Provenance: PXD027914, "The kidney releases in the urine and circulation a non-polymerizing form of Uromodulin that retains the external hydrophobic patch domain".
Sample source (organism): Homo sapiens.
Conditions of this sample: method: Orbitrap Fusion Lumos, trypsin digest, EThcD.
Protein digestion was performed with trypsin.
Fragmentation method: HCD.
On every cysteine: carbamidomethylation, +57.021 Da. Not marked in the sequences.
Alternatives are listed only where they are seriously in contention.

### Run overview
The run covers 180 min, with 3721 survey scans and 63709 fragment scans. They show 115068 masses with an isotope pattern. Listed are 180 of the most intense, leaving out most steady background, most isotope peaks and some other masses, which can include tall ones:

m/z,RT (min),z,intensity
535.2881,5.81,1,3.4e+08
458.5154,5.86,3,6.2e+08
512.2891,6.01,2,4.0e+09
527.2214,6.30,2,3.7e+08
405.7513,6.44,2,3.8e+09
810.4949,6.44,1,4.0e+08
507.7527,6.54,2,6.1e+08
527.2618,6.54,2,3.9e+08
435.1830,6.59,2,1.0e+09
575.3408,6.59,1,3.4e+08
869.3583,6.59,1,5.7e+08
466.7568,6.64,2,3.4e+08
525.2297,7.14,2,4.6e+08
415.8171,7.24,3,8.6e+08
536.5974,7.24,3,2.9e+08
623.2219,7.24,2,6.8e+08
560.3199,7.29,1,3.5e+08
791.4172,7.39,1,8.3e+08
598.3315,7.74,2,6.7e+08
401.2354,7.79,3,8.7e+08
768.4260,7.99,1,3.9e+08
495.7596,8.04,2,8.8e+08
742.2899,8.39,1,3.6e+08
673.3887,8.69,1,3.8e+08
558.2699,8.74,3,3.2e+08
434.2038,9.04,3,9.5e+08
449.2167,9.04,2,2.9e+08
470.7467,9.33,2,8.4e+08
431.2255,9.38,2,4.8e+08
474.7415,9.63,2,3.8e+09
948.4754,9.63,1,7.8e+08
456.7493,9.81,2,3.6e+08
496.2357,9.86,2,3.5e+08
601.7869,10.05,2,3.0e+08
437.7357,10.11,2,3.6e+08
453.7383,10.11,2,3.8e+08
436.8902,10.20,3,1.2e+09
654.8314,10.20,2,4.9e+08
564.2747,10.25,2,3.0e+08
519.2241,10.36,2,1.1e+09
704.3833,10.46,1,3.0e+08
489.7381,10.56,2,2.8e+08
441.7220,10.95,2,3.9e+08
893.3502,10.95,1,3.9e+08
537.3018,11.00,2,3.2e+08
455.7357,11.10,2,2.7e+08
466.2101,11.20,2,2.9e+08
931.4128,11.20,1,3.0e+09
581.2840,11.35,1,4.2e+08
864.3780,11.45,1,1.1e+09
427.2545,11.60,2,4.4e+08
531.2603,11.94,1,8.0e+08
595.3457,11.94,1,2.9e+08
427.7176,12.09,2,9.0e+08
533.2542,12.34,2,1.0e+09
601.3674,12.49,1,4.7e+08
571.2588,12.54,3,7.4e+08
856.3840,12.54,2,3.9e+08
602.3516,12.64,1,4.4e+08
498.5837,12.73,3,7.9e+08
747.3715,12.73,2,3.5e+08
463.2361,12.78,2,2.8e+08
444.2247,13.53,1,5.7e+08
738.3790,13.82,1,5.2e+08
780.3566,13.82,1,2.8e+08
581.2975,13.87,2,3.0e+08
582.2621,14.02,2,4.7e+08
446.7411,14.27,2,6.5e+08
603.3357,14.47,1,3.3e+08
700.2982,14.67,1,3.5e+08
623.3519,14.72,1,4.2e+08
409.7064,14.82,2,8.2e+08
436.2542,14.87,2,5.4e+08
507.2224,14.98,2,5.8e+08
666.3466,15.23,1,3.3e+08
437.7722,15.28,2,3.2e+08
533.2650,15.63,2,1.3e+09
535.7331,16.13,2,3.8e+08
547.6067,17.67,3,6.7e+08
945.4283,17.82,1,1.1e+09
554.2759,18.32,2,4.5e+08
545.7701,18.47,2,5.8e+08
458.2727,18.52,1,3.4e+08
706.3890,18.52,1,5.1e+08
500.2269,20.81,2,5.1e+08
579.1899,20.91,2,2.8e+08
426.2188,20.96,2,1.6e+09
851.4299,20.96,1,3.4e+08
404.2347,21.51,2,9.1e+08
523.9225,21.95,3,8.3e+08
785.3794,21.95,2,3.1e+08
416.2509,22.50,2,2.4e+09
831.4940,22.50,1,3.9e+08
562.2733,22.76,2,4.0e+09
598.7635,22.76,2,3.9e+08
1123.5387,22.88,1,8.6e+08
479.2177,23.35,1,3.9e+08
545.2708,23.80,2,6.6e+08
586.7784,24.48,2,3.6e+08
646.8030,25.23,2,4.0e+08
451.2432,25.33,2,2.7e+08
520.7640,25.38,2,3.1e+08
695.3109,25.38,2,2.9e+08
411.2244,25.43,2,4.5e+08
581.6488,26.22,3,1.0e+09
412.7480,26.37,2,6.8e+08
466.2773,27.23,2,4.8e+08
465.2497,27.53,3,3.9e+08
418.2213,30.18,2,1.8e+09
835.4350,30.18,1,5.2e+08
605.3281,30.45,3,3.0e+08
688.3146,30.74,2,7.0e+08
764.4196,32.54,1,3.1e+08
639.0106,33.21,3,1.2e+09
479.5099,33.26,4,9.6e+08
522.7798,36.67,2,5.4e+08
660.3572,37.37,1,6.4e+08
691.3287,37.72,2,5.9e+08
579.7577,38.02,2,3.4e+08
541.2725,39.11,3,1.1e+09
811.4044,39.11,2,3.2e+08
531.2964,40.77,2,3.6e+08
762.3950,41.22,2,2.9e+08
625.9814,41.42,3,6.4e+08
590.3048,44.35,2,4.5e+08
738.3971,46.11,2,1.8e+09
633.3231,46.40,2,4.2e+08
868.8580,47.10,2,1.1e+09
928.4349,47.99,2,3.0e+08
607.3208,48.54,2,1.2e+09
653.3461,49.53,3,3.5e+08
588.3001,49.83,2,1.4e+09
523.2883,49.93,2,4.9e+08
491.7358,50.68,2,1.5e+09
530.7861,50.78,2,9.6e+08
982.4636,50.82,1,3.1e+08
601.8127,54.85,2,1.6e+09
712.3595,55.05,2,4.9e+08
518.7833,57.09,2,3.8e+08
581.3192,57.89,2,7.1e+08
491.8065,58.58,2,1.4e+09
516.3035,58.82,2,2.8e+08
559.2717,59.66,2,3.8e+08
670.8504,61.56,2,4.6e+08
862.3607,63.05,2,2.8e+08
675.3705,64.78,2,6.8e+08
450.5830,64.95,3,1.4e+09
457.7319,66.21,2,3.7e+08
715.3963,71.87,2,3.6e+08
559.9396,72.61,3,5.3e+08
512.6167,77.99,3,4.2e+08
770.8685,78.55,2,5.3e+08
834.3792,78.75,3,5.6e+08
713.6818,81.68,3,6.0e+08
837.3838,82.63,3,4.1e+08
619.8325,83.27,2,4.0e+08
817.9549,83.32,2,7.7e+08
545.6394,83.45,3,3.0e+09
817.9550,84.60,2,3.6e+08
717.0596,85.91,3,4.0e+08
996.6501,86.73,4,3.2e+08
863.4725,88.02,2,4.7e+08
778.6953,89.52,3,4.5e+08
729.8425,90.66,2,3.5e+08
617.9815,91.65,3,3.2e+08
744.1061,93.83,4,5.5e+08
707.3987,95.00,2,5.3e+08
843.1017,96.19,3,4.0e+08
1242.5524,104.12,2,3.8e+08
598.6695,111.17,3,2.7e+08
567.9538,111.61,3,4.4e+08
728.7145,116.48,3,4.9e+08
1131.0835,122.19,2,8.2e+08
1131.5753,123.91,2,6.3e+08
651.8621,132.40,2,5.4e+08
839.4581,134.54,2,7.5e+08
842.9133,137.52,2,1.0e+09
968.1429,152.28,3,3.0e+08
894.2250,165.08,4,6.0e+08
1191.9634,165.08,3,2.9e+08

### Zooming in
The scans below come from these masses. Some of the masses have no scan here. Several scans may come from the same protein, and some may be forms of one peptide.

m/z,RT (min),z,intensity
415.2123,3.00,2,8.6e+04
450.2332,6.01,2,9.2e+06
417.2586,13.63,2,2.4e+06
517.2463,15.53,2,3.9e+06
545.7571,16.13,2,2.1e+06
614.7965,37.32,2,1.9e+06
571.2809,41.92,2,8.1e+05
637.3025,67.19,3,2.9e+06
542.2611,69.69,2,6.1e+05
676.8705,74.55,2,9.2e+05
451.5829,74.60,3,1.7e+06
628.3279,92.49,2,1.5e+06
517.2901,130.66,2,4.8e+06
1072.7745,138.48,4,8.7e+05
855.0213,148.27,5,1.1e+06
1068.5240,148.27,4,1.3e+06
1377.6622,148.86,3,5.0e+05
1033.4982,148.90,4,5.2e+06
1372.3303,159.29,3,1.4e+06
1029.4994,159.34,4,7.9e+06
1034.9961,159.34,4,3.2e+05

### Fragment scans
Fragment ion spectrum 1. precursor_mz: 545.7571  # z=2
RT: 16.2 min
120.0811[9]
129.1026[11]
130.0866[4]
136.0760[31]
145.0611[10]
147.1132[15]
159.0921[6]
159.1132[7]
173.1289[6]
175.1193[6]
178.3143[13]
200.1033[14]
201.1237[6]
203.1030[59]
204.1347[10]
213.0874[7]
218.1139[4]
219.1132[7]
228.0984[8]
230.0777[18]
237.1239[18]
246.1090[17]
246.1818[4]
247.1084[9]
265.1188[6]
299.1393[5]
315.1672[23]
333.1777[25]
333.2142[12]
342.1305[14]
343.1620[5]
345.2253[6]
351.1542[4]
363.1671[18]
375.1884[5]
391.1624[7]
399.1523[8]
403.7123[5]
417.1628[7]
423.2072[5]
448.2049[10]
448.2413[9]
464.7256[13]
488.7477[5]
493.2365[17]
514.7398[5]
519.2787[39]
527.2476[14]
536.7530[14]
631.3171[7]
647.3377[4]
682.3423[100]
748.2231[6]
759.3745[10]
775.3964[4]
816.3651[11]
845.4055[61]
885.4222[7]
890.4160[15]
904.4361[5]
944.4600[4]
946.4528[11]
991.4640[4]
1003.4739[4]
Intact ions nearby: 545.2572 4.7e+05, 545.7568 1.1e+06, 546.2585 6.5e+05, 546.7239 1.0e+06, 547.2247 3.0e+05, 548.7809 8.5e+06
Identified fragments:
147.11,y1 +K
246.18,y2 +V
333.21,y3 +S
448.24,y4 +D
519.28,y5 +A
682.34,y6 +Y
845.41,y7 +Y
423.21,y7^2+
946.45,y8 +T
145.06,b2 +GS
246.11,b3 +T
129.10,y1-H2O
130.09,y1-NH3
464.73,y8-H2O^2+
228.10,b3-H2O
391.16,b4-H2O
218.11,a3
536.75,p-H2O^2+
237.12,TY-CO internal
247.11,TY-H2O internal
265.12,TY internal
136.08,imm. Y
Ranked matches:
#1 GSTYYADSVK - 99%
Source protein: Immunoglobulin heavy variable 3-23 (IGHV3-23, P01764) (or a close relative)

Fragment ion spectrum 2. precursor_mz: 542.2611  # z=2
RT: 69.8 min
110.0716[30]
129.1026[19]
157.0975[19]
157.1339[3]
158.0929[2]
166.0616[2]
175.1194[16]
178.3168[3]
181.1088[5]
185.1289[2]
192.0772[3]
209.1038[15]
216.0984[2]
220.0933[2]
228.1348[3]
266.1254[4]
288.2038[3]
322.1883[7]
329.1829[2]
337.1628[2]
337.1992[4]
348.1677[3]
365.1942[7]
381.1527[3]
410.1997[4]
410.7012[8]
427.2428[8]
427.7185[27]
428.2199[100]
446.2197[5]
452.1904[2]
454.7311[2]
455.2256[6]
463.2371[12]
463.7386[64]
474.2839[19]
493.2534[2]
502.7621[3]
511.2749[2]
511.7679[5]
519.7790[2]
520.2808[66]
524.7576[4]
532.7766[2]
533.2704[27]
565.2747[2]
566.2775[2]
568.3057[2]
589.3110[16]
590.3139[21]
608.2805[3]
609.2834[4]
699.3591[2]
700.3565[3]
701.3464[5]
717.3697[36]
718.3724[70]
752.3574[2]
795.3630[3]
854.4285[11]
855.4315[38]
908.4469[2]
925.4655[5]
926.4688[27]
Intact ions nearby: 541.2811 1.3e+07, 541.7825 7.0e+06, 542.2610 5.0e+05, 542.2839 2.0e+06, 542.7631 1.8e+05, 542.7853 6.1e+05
Identified fragments: no ion series assigned
Ranked matches: no reliable match

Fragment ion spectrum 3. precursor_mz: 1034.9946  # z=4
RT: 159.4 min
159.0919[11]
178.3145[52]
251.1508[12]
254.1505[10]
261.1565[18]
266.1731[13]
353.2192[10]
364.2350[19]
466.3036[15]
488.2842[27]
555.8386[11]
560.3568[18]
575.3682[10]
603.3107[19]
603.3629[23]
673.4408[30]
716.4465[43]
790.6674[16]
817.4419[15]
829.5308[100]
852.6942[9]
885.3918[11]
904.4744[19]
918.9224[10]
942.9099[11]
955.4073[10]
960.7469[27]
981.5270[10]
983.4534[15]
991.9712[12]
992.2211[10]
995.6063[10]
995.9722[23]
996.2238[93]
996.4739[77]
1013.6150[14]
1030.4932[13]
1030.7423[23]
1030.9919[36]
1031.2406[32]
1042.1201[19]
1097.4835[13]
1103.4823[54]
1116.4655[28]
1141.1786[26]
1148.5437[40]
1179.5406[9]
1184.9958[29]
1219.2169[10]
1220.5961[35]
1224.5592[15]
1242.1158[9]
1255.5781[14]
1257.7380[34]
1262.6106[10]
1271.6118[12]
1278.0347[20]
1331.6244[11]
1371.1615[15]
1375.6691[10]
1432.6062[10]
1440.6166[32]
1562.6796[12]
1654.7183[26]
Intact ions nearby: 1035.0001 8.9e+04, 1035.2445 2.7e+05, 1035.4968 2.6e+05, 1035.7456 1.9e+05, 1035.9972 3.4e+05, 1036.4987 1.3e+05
Identified fragments:
261.16,y2 +NK
488.28,y4 +NL
603.31,y5 +D
817.44,y7 +TI
904.47,y8 +S
1148.54,y10 +DE
1375.67,y12 +NL
885.39,y15^2+ +NEE(na)
942.91,y16^2+ +D
1116.47,y19^2+ +TMD
1185.00,y20^2+ +H
1278.03,y21^2+ +W
1440.62,y24^2+ +PEV
960.75,y24^3+
1562.68,y26^2+ +PF
1042.12,y26^3+
1654.72,y28^2+ +PS
1103.48,y28^3+
1224.56,y31^3+ +HLI
995.97,y34^4+ +PVL
254.15,b3 +GVP
353.22,b4 +V
466.30,b5 +L
603.36,b6 +H
716.45,b7 +L
829.53,b8 +I
1013.62,b10 +PS
555.84,b11^2+ +P
1257.74,b12 +F
995.61,b10-H2O
575.37,a6
1030.49,p-H2O^4+
1030.74,p-NH3^4+
251.15,LH internal
364.24,LHL internal
560.36,PVLHL internal
673.44,PVLHLI internal
159.09,imm. W
996.22,y34^4+ M+1
996.47,y34^4+ M+2
1030.99,p-NH3^4+ M+1
1031.24,p-NH3^4+ M+2
Ranked matches:
#1 GVPVLHLIPSPFPEVWHTMDDNEENLDESTIDNLNK plus a sodium ion in place of a proton (+21.982 Da), site not determined - 90%
Source protein: Glutaminyl-peptide cyclotransferase (QPCT, Q16769)

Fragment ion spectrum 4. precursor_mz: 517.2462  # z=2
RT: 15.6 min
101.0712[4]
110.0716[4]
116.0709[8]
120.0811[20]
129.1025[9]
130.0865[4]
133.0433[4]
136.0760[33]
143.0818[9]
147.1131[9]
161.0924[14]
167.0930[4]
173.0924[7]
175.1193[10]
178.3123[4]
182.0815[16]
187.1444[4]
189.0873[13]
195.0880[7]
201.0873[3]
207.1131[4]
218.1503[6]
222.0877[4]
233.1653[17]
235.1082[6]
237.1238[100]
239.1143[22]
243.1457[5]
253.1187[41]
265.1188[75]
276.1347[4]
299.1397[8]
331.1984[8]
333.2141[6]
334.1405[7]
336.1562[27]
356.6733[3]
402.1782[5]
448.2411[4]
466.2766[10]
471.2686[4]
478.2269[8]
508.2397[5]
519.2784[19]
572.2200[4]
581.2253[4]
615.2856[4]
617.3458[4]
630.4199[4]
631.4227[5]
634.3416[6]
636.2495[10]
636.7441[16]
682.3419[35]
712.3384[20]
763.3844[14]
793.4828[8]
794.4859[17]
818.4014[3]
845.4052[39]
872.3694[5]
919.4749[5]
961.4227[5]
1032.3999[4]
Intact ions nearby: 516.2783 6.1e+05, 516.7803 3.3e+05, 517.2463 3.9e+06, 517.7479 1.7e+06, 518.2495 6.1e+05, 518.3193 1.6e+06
Compared with scan 1, this peptide measures about 57.02 Da lighter. The peaks in common include that scan's y1, y3, y4, y5, y6 and y7. Shifted by that mass: scan 1's b3 to 189.09 (b2 here).
Identified fragments:
147.11,y1 +K
333.21,y3 +SV
448.24,y4 +D
519.28,y5 +A
682.34,y6 +Y
845.41,y7 +Y
189.09,b2 +ST
129.10,y1-H2O
130.09,y1-NH3
334.14,b3-H2O
161.09,a2
508.24,p-H2O^2+
136.08,imm. Y
Ranked matches:
#1 STYYADSVK - 99%
Source protein: Immunoglobulin heavy variable 3-23 (IGHV3-23, P01764) (or a close relative)

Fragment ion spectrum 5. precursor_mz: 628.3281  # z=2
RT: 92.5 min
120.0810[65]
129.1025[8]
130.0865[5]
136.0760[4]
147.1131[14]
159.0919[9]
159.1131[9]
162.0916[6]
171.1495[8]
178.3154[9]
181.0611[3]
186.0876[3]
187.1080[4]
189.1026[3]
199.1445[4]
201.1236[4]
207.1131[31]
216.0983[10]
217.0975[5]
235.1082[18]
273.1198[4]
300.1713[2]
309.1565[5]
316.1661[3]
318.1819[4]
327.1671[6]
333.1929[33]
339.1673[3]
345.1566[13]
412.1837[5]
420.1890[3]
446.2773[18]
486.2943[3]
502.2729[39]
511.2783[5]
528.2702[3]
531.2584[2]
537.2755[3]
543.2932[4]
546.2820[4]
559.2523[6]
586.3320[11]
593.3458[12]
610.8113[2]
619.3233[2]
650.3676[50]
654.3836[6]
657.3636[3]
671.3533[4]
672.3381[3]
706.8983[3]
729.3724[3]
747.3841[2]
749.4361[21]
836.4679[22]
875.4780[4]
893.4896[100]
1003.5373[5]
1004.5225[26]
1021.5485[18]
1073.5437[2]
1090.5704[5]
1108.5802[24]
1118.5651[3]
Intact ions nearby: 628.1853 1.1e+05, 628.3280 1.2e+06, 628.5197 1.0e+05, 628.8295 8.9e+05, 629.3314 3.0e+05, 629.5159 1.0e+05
Identified fragments:
147.11,y1 +K
333.19,y2 +W
446.28,y3 +L
593.35,y4 +F
650.37,y5 +G
749.44,y6 +V
836.47,y7 +S
893.49,y8 +G
1021.55,y9 +Q
511.28,y9^2+
1108.58,y10 +S
235.11,b2 +FS
420.19,b4 +QG
129.10,y1-H2O
130.09,y1-NH3
316.17,y2-NH3
875.48,y8-H2O
1003.54,y9-H2O
1004.52,y9-NH3
502.27,y9-H2O^2+
1090.57,y10-H2O
546.28,y10-NH3^2+
217.10,b2-H2O
345.16,b3-H2O
207.11,a2
619.32,p-H2O^2+
159.11,SV-CO internal
186.09,QG internal
187.11,SV internal
216.10,SQ internal
273.12,SQG internal
300.17,LW internal
318.18,GFL internal
120.08,imm. F
159.09,imm. W
Ranked matches:
#1 FSQGSVGFLWK - 99%
Source protein: Nidogen-1 (NID1, P14543)

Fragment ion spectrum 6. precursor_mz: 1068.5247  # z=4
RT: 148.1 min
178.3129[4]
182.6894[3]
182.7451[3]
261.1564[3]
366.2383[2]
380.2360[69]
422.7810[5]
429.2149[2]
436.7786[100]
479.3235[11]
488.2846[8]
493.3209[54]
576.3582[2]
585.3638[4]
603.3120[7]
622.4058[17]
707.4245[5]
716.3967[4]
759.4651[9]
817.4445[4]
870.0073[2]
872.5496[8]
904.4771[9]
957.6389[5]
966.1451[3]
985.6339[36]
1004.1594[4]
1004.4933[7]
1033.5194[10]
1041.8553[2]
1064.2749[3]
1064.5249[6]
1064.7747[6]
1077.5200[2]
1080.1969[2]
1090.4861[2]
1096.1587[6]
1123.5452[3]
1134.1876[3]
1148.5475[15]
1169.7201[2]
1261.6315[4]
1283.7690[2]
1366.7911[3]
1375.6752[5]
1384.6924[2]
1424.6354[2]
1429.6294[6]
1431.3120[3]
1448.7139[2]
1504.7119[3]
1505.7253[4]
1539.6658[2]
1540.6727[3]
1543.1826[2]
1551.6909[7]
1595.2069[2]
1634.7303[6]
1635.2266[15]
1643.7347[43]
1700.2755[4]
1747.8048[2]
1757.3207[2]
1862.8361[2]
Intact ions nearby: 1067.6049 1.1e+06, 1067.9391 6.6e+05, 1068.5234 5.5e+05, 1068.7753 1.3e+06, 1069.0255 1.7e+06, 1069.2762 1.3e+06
Relative to scan 3, the neutral mass is about 134.12 Da heavier. The peaks in common include that scan's y2, y4, y5, y7, y8, y10 and y12.
Identified fragments:
261.16,y2 +NK
488.28,y4 +NL
603.31,y5 +D
716.40,y6 +I
817.44,y7 +T
904.48,y8 +S
1033.52,y9 +E
1148.55,y10 +D
1261.63,y11 +L
1375.68,y12 +N
1504.71,y13 +E
1747.80,y15 +NE
1862.84,y16 +D
1429.63,y24^2+
1551.69,y26^2+ +PF
1595.21,y27^2+ +S
1643.73,y28^2+ +P
1096.16,y28^3+
1700.28,y29^2+ +I
622.41,b6
759.47,b7 +H
380.24,b7^2+
872.55,b8 +L
436.78,b8^2+
985.63,b9 +I
493.32,b9^2+
1169.72,b11 +PS
585.36,b11^2+
707.42,b13^2+ +PF
870.01,b16^2+ +PEV
1448.71,b25^2+
966.15,b25^3+
1505.73,b26^2+ +N
1004.16,b26^3+
1041.86,b27^3+ +L
1080.20,b28^3+ +D
1543.18,y26-NH3^2+
1634.73,y28-H2O^2+
1635.23,y28-NH3^2+
576.36,b11-H2O^2+
957.64,a9
1064.27,p-NH3^4+
429.21,PSPF internal
1004.49,b26^3+ M+1
1064.52,p-NH3^4+ M+1
1064.77,p-NH3^4+ M+2
Ranked matches:
#1 RGVPVLHLIPSPFPEVWHTMDDNEENLDESTIDNLNK - 99%
Source protein: Glutaminyl-peptide cyclotransferase (QPCT, Q16769)

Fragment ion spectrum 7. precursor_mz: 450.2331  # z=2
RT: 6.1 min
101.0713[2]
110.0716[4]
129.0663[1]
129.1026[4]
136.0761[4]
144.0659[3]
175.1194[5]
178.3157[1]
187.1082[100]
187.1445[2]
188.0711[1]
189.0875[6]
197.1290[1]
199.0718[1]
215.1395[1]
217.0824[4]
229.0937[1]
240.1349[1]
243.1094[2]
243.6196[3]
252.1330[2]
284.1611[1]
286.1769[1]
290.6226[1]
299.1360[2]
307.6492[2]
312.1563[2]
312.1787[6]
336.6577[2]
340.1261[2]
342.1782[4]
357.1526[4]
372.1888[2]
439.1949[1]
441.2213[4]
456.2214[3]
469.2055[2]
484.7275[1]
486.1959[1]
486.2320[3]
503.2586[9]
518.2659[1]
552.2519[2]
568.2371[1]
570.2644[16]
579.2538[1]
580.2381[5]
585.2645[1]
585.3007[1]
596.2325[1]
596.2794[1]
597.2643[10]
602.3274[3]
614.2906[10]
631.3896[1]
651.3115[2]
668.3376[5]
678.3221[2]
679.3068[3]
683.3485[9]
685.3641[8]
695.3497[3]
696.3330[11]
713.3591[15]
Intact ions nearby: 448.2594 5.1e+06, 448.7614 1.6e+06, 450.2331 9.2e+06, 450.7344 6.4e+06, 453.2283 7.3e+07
Identified fragments:
187.11,y2 +PA
286.18,y3 +V
372.19,b3 +KEN
486.23,b4 +N
243.62,b4^2+
614.29,b5 +Q
307.65,b5^2+
713.36,b6 +V
240.13,b2-H2O
469.21,b4-NH3
596.28,b5-H2O
597.26,b5-NH3
299.14,b5-NH3^2+
695.35,b6-H2O
696.33,b6-NH3
685.36,a6
197.13,VP internal
229.09,NN internal
243.11,NQ internal
342.18,NQV internal
357.15,NNQ internal
456.22,NNQV internal
486.20,ENNQ internal
101.07,imm. Q
Ranked matches:
#1 KENNQVPA - 90%
Source protein: Nidogen-1 (NID1, P14543)

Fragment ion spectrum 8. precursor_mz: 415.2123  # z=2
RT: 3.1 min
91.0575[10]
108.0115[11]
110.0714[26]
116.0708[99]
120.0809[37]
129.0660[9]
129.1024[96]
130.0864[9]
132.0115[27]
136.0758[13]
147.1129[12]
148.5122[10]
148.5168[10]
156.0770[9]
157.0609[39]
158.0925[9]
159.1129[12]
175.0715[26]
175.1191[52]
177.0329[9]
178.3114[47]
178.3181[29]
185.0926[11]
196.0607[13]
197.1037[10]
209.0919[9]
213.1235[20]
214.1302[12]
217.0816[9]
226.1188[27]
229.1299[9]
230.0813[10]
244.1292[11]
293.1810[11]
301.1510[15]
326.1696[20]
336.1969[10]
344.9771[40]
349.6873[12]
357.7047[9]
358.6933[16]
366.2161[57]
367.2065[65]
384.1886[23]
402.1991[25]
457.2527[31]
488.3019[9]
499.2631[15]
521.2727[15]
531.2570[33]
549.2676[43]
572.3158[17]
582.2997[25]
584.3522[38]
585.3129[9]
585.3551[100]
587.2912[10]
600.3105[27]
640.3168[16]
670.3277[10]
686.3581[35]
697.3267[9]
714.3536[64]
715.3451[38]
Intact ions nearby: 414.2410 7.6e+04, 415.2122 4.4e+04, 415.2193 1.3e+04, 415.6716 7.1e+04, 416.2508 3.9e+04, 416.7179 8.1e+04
Identified fragments:
116.07,y1 +P
214.13,b2 +GR
499.26,b5 +PTS
600.31,b6 +T
714.35,b7 +N
197.10,b2-NH3
582.30,b6-H2O
697.33,b7-NH3
572.32,a6
686.36,a7
Ranked matches:
#1 GRPTSTNP - 95%
Source protein: Isocitrate dehydrogenase [NADP], mitochondrial (IDH2, P48735)

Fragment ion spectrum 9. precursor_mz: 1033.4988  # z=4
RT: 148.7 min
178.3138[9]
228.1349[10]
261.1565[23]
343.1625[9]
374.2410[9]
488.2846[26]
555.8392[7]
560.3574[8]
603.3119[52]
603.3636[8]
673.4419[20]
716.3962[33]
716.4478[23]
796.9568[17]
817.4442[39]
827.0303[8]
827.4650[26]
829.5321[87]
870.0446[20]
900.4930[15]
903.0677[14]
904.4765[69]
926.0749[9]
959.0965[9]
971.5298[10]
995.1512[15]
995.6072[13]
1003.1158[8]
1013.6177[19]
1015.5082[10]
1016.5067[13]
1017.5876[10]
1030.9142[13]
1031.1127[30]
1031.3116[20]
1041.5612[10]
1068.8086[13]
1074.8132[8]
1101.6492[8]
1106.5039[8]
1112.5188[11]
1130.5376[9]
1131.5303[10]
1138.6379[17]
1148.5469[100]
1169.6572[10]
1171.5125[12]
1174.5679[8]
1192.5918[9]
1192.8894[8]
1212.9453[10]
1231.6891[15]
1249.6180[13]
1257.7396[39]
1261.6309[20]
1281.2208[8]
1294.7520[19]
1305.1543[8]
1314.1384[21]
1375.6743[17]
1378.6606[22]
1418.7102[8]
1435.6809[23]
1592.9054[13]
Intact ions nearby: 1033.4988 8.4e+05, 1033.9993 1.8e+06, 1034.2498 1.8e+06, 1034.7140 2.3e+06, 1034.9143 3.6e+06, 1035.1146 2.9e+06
Compared with scan 3, the neutral mass is about 5.98 Da lighter. Shared peaks include that scan's b12, y2, y4, y5, y7, y8, y10 and y12.
Identified fragments:
261.16,y2 +NK
374.24,y3 +L
488.28,y4 +N
603.31,y5 +D
716.40,y6 +I
817.44,y7 +T
904.48,y8 +S
1148.55,y10 +DE
1261.63,y11 +L
1375.67,y12 +N
603.36,b6
716.45,b7 +L
829.53,b8 +I
1013.62,b10 +PS
555.84,b11^2+ +P
1257.74,b12 +F
1192.59,b21^2+
1249.62,b22^2+ +N
1314.14,b23^2+ +E
1378.66,b24^2+ +E
1435.68,b25^2+ +N
995.15,b26^3+ +L
1015.51,y9-H2O
1130.54,y10-H2O
1131.53,y10-NH3
995.61,b10-H2O
228.13,NL internal
343.16,NLD internal
560.36,PVLHL internal
673.44,PVLHLI internal
1016.51,y9-H2O M+1
Ranked matches:
#1 GVPVLHLIPSPFPEVWHTM(ox)DDNEENLDESTIDNLNK - 98%
Source protein: Glutaminyl-peptide cyclotransferase (QPCT, Q16769)

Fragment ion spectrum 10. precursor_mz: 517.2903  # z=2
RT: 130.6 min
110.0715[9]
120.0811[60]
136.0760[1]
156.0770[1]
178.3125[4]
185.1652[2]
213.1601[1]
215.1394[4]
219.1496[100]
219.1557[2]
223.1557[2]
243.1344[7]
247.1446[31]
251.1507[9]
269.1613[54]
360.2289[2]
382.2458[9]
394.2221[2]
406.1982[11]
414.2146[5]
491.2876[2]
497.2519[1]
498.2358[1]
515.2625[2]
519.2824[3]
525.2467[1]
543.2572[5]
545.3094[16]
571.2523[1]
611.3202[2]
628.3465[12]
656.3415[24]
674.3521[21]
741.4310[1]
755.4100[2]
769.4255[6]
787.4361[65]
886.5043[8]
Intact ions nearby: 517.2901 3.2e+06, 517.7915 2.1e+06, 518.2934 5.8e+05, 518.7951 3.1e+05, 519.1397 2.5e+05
Identified fragments:
269.16,y2 +HL
382.25,y3 +L
545.31,y4 +Y
674.35,y5 +E
787.44,y6 +L
394.22,y6^2+
886.50,y7 +V
247.14,b2 +FV
360.23,b3 +L
251.15,y2-H2O
656.34,y5-H2O
769.43,y6-H2O
219.15,a2
185.17,VL-CO internal
213.16,VL internal
215.14,LE-CO internal
243.13,LE internal
406.20,LEY internal
414.21,YLH internal
519.28,LEYL internal
543.26,EYLH internal
110.07,imm. H
120.08,imm. F
136.08,imm. Y
Ranked matches:
#1 FVLEYLHL - 99%
Source protein: Glutaminyl-peptide cyclotransferase (QPCT, Q16769)

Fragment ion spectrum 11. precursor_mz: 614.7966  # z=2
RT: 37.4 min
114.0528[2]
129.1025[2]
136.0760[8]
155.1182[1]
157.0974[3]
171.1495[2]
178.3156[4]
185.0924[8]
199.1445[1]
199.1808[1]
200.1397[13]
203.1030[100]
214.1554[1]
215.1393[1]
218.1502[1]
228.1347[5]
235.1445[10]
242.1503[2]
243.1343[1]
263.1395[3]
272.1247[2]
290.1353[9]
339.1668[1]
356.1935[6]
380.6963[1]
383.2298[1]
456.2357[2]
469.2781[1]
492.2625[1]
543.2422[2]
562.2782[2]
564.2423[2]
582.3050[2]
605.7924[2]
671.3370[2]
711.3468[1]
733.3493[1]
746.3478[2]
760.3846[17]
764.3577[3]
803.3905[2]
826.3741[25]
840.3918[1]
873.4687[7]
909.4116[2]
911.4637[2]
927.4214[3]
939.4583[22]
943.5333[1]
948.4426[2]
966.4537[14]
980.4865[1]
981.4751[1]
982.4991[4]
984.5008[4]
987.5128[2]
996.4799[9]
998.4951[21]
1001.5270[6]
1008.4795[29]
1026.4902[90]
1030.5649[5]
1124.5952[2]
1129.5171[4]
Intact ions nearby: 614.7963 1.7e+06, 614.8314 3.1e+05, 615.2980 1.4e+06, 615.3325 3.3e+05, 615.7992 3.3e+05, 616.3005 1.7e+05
Identified fragments:
203.10,y2 +PS
290.14,y3 +S
803.39,y7
966.45,y8 +Y
1129.52,y9 +Y
263.14,b2 +VY
582.31,b4 +YR
711.35,b5 +E
826.37,b6 +D
939.46,b7 +L
1026.49,b8 +S
562.28,b9^2+ +P
185.09,y2-H2O
272.12,y3-H2O
948.44,y8-H2O
1008.48,b8-H2O
235.14,a2
911.46,a7
998.50,a8
605.79,p-H2O^2+
564.24,YRED internal
136.08,imm. Y
Ranked matches:
#1 VYYREDLSPS - 99%
Source protein: Nidogen-1 (NID1, P14543)

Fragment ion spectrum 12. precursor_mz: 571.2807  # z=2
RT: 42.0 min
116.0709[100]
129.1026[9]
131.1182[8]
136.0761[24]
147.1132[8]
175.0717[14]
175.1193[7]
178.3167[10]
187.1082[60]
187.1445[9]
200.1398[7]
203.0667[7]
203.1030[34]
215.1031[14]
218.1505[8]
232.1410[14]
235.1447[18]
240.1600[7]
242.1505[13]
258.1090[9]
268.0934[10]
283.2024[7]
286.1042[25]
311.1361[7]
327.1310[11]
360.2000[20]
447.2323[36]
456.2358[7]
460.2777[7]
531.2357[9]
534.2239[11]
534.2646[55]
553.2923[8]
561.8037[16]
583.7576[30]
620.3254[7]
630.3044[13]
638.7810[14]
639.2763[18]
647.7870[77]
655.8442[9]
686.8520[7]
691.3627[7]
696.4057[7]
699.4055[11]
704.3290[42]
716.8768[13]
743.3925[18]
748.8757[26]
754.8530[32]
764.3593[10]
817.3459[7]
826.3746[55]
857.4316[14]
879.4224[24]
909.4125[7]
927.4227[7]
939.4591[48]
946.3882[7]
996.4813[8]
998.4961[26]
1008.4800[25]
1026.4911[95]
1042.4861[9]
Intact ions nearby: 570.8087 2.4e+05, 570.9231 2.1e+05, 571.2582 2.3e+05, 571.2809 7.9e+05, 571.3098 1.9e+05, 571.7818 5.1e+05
Relative to scan 11, this peptide measures about 87.03 Da lighter. Shared peaks include scan 11's b6, b7 and b8. Shifted by that mass: scan 11's y2 to 116.07 (y1 here), y3 to 203.10 (y2 here), y8 to 879.42 (y7 here), y9 to 1042.49 (y8 here).
Identified fragments:
116.07,y1 +P
203.10,y2 +S
879.42,y7
1042.49,y8 +Y
826.37,b6
939.46,b7 +L
1026.49,b8 +S
1008.48,b8-H2O
235.14,a2
998.50,a8
136.08,imm. Y
Ranked matches:
#1 VYYREDLSP - 98%
Source protein: Nidogen-1 (NID1, P14543)

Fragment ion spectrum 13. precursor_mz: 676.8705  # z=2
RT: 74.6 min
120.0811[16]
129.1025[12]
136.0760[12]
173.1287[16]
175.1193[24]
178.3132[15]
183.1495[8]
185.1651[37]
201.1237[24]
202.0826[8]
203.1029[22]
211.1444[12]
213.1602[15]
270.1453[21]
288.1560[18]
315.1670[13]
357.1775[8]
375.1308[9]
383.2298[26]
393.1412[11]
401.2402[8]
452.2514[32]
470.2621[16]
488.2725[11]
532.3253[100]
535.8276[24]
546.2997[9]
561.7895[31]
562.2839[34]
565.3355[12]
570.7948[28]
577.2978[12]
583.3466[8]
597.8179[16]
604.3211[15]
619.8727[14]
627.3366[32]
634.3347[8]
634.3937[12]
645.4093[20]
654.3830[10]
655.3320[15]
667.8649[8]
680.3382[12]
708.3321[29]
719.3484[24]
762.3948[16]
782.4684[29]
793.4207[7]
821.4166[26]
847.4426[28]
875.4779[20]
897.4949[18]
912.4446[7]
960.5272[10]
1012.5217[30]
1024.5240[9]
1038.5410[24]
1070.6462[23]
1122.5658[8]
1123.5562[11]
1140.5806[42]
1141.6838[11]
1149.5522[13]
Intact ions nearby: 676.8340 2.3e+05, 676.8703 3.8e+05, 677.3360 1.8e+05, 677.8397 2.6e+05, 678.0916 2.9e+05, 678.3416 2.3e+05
Identified fragments:
175.12,y1 +R
532.33,y4 +PFL
645.41,y5 +I
782.47,y6 +H
897.49,y7 +D
1012.52,y8 +D
1140.58,y9 +Q
570.79,y9^2+
627.34,y10^2+ +I
213.16,b2 +VI
708.33,b6
821.42,b7 +I
1122.57,y9-H2O
1123.56,y9-NH3
561.79,y9-H2O^2+
562.28,y9-NH3^2+
185.17,a2
680.34,a6
793.42,a7
667.86,p-H2O^2+
183.15,IP-CO internal
211.14,IP internal
357.18,IQD internal
120.08,imm. F
Ranked matches:
#1 VIQDDHIPFLR - 99%
Source protein: Glutaminyl-peptide cyclotransferase (QPCT, Q16769)

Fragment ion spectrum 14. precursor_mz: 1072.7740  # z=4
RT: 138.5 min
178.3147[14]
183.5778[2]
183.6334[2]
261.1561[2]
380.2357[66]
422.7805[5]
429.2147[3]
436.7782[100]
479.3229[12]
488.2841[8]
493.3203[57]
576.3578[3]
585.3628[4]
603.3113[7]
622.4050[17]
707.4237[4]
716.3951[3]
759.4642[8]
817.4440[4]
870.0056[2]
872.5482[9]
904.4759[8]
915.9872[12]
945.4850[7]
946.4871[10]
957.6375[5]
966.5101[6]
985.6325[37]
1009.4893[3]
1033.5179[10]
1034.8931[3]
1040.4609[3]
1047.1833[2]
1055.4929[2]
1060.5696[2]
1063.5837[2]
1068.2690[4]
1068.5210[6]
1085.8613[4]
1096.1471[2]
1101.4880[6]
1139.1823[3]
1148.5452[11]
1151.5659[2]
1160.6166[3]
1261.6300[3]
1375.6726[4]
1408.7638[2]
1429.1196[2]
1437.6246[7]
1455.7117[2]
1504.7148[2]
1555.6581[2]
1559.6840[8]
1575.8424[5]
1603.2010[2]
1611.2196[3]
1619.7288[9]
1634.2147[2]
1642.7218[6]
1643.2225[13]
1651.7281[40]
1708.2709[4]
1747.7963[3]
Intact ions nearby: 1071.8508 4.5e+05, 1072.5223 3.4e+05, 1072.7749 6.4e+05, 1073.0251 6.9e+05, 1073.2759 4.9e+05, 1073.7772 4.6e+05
Identified fragments:
261.16,y2 +NK
488.28,y4 +NL
603.31,y5 +D
716.40,y6 +I
817.44,y7 +T
904.48,y8 +S
1033.52,y9 +E
1148.55,y10 +D
1261.63,y11 +L
1375.67,y12 +N
1504.71,y13 +E
1747.80,y15 +NE
1437.62,y24^2+
1559.68,y26^2+ +PF
1603.20,y27^2+ +S
1651.73,y28^2+ +P
1101.49,y28^3+
1708.27,y29^2+ +I
1139.18,y29^3+
622.41,b6
759.46,b7 +H
380.24,b7^2+
872.55,b8 +L
436.78,b8^2+
985.63,b9 +I
493.32,b9^2+
585.36,b11^2+ +PS
707.42,b13^2+ +PF
870.01,b16^2+ +PEV
1009.49,b26^3+
1047.18,b27^3+ +L
1429.12,y24-NH3^2+
1619.73,y28-CH4SO^2+
1642.72,y28-H2O^2+
1643.22,y28-NH3^2+
576.36,b11-H2O^2+
957.64,a9
1068.27,p-NH3^4+
429.21,PSPF internal
1068.52,p-NH3^4+ M+1
Ranked matches:
#1 RGVPVLHLIPSPFPEVWHTM(ox)DDNEENLDESTIDNLNK via the M+1 peak - 90%
#2 RGVPVLHLIPSPFPEVW(ox)HTMDDNEENLDESTIDNLNK via the M+1 peak - 5%
Source protein: Glutaminyl-peptide cyclotransferase (QPCT, Q16769)

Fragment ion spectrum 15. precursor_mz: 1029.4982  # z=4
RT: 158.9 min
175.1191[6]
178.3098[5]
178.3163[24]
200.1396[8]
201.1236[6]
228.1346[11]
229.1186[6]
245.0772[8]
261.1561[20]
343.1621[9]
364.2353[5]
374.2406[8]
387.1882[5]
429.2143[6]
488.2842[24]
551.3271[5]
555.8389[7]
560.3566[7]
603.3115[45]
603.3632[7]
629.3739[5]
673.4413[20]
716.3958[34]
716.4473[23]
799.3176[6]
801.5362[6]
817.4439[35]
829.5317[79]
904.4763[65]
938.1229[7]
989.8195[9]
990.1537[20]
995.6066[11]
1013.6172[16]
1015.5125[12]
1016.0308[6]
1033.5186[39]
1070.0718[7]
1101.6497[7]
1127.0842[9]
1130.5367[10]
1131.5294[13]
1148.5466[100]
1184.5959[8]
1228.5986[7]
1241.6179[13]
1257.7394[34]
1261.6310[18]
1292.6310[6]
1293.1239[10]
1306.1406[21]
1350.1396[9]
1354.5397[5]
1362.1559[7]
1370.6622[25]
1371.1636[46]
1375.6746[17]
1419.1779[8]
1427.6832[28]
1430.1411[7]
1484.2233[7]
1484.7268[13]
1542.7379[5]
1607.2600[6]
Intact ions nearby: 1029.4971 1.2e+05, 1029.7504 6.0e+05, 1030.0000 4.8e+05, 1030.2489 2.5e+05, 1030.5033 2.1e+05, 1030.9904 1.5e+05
Compared with scan 9, this peptide measures about 16.00 Da lighter. The peaks in common include that scan's y4, y5, y6, y7, y8, y10, y11 and y12. Moved by the same mass, divided by the ion's charge: that scan's b21^2+ to 1184.60, b22^2+ to 1241.62, b23^2+ to 1306.14, b24^2+ to 1370.66, b25^2+ to 1427.68.
Identified fragments:
261.16,y2 +NK
374.24,y3 +L
488.28,y4 +N
603.31,y5 +D
716.40,y6 +I
817.44,y7 +T
904.48,y8 +S
1033.52,y9 +E
1148.55,y10 +D
1261.63,y11 +L
1375.67,y12 +N
603.36,b6
716.45,b7 +L
829.53,b8 +I
1013.62,b10 +PS
555.84,b11^2+ +P
1257.74,b12 +F
629.37,b12^2+
1127.08,b20^2+
1184.60,b21^2+ +D
1241.62,b22^2+ +N
1306.14,b23^2+ +E
1370.66,b24^2+ +E
1427.68,b25^2+ +N
1484.22,b26^2+ +L
989.82,b26^3+
1015.51,y9-H2O
1130.54,y10-H2O
1131.53,y10-NH3
995.61,b10-H2O
1362.16,b24-NH3^2+
1419.18,b25-NH3^2+
801.54,a8
200.14,NL-CO internal
201.12,EV-CO internal
228.13,NL internal
229.12,EV internal
245.08,DE internal
343.16,NLD internal
364.24,LHL internal
429.21,PSPF internal
560.36,PVLHL internal
673.44,PVLHLI internal
990.15,b26^3+ M+1
1371.16,b24^2+ M+1
1484.73,b26^2+ M+1
Ranked matches:
#1 GVPVLHLIPSPFPEVWHTMDDNEENLDESTIDNLNK - 99%
Source protein: Glutaminyl-peptide cyclotransferase (QPCT, Q16769)

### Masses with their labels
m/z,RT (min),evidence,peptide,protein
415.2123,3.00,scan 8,GRPTSTNP,IDH2
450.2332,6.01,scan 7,KENNQVPA,NID1
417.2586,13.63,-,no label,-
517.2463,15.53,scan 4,STYYADSVK,IGHV3-23 (or a close relative)
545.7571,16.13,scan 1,GSTYYADSVK,IGHV3-23 (or a close relative)
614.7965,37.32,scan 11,VYYREDLSPS,NID1
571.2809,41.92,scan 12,VYYREDLSP,NID1
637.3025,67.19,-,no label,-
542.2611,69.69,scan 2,no label,-
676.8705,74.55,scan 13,VIQDDHIPFLR,QPCT
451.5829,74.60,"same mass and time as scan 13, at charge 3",VIQDDHIPFLR,QPCT
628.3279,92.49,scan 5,FSQGSVGFLWK,NID1
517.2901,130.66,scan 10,FVLEYLHL,QPCT
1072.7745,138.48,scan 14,RGVPVLHLIPSPFPEVWHTM(ox)DDNEENLDESTIDNLNK via the M+1 peak (site uncertain),QPCT
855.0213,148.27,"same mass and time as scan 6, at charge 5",RGVPVLHLIPSPFPEVWHTMDDNEENLDESTIDNLNK,QPCT
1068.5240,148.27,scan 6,RGVPVLHLIPSPFPEVWHTMDDNEENLDESTIDNLNK,QPCT
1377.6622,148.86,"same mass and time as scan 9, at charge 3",GVPVLHLIPSPFPEVWHTM(ox)DDNEENLDESTIDNLNK,QPCT
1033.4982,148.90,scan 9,GVPVLHLIPSPFPEVWHTM(ox)DDNEENLDESTIDNLNK,QPCT
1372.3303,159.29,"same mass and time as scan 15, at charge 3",GVPVLHLIPSPFPEVWHTMDDNEENLDESTIDNLNK,QPCT
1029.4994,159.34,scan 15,GVPVLHLIPSPFPEVWHTMDDNEENLDESTIDNLNK,QPCT
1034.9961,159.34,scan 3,"GVPVLHLIPSPFPEVWHTMDDNEENLDESTIDNLNK, carrying a sodium ion in place of a proton (+21.982 Da) at an undetermined site",QPCT

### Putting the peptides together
- Scans 1 and 4: 2 peptides of Immunoglobulin heavy variable 3-23 (IGHV3-23, P01764). These scans cover residues 75-84 of its 117 residues. Each could also come from a close relative.
- Scans 3, 6, 9, 10, 13, 14 and 15: 4 peptides of Glutaminyl-peptide cyclotransferase (QPCT, Q16769). These scans cover residues 302-349 and 354-361 of its 361 residues.
- Scans 5, 7, 11 and 12: 4 peptides of Nidogen-1 (NID1, P14543). These scans cover residues 120-129, 210-217 and 221-231 of its 1247 residues.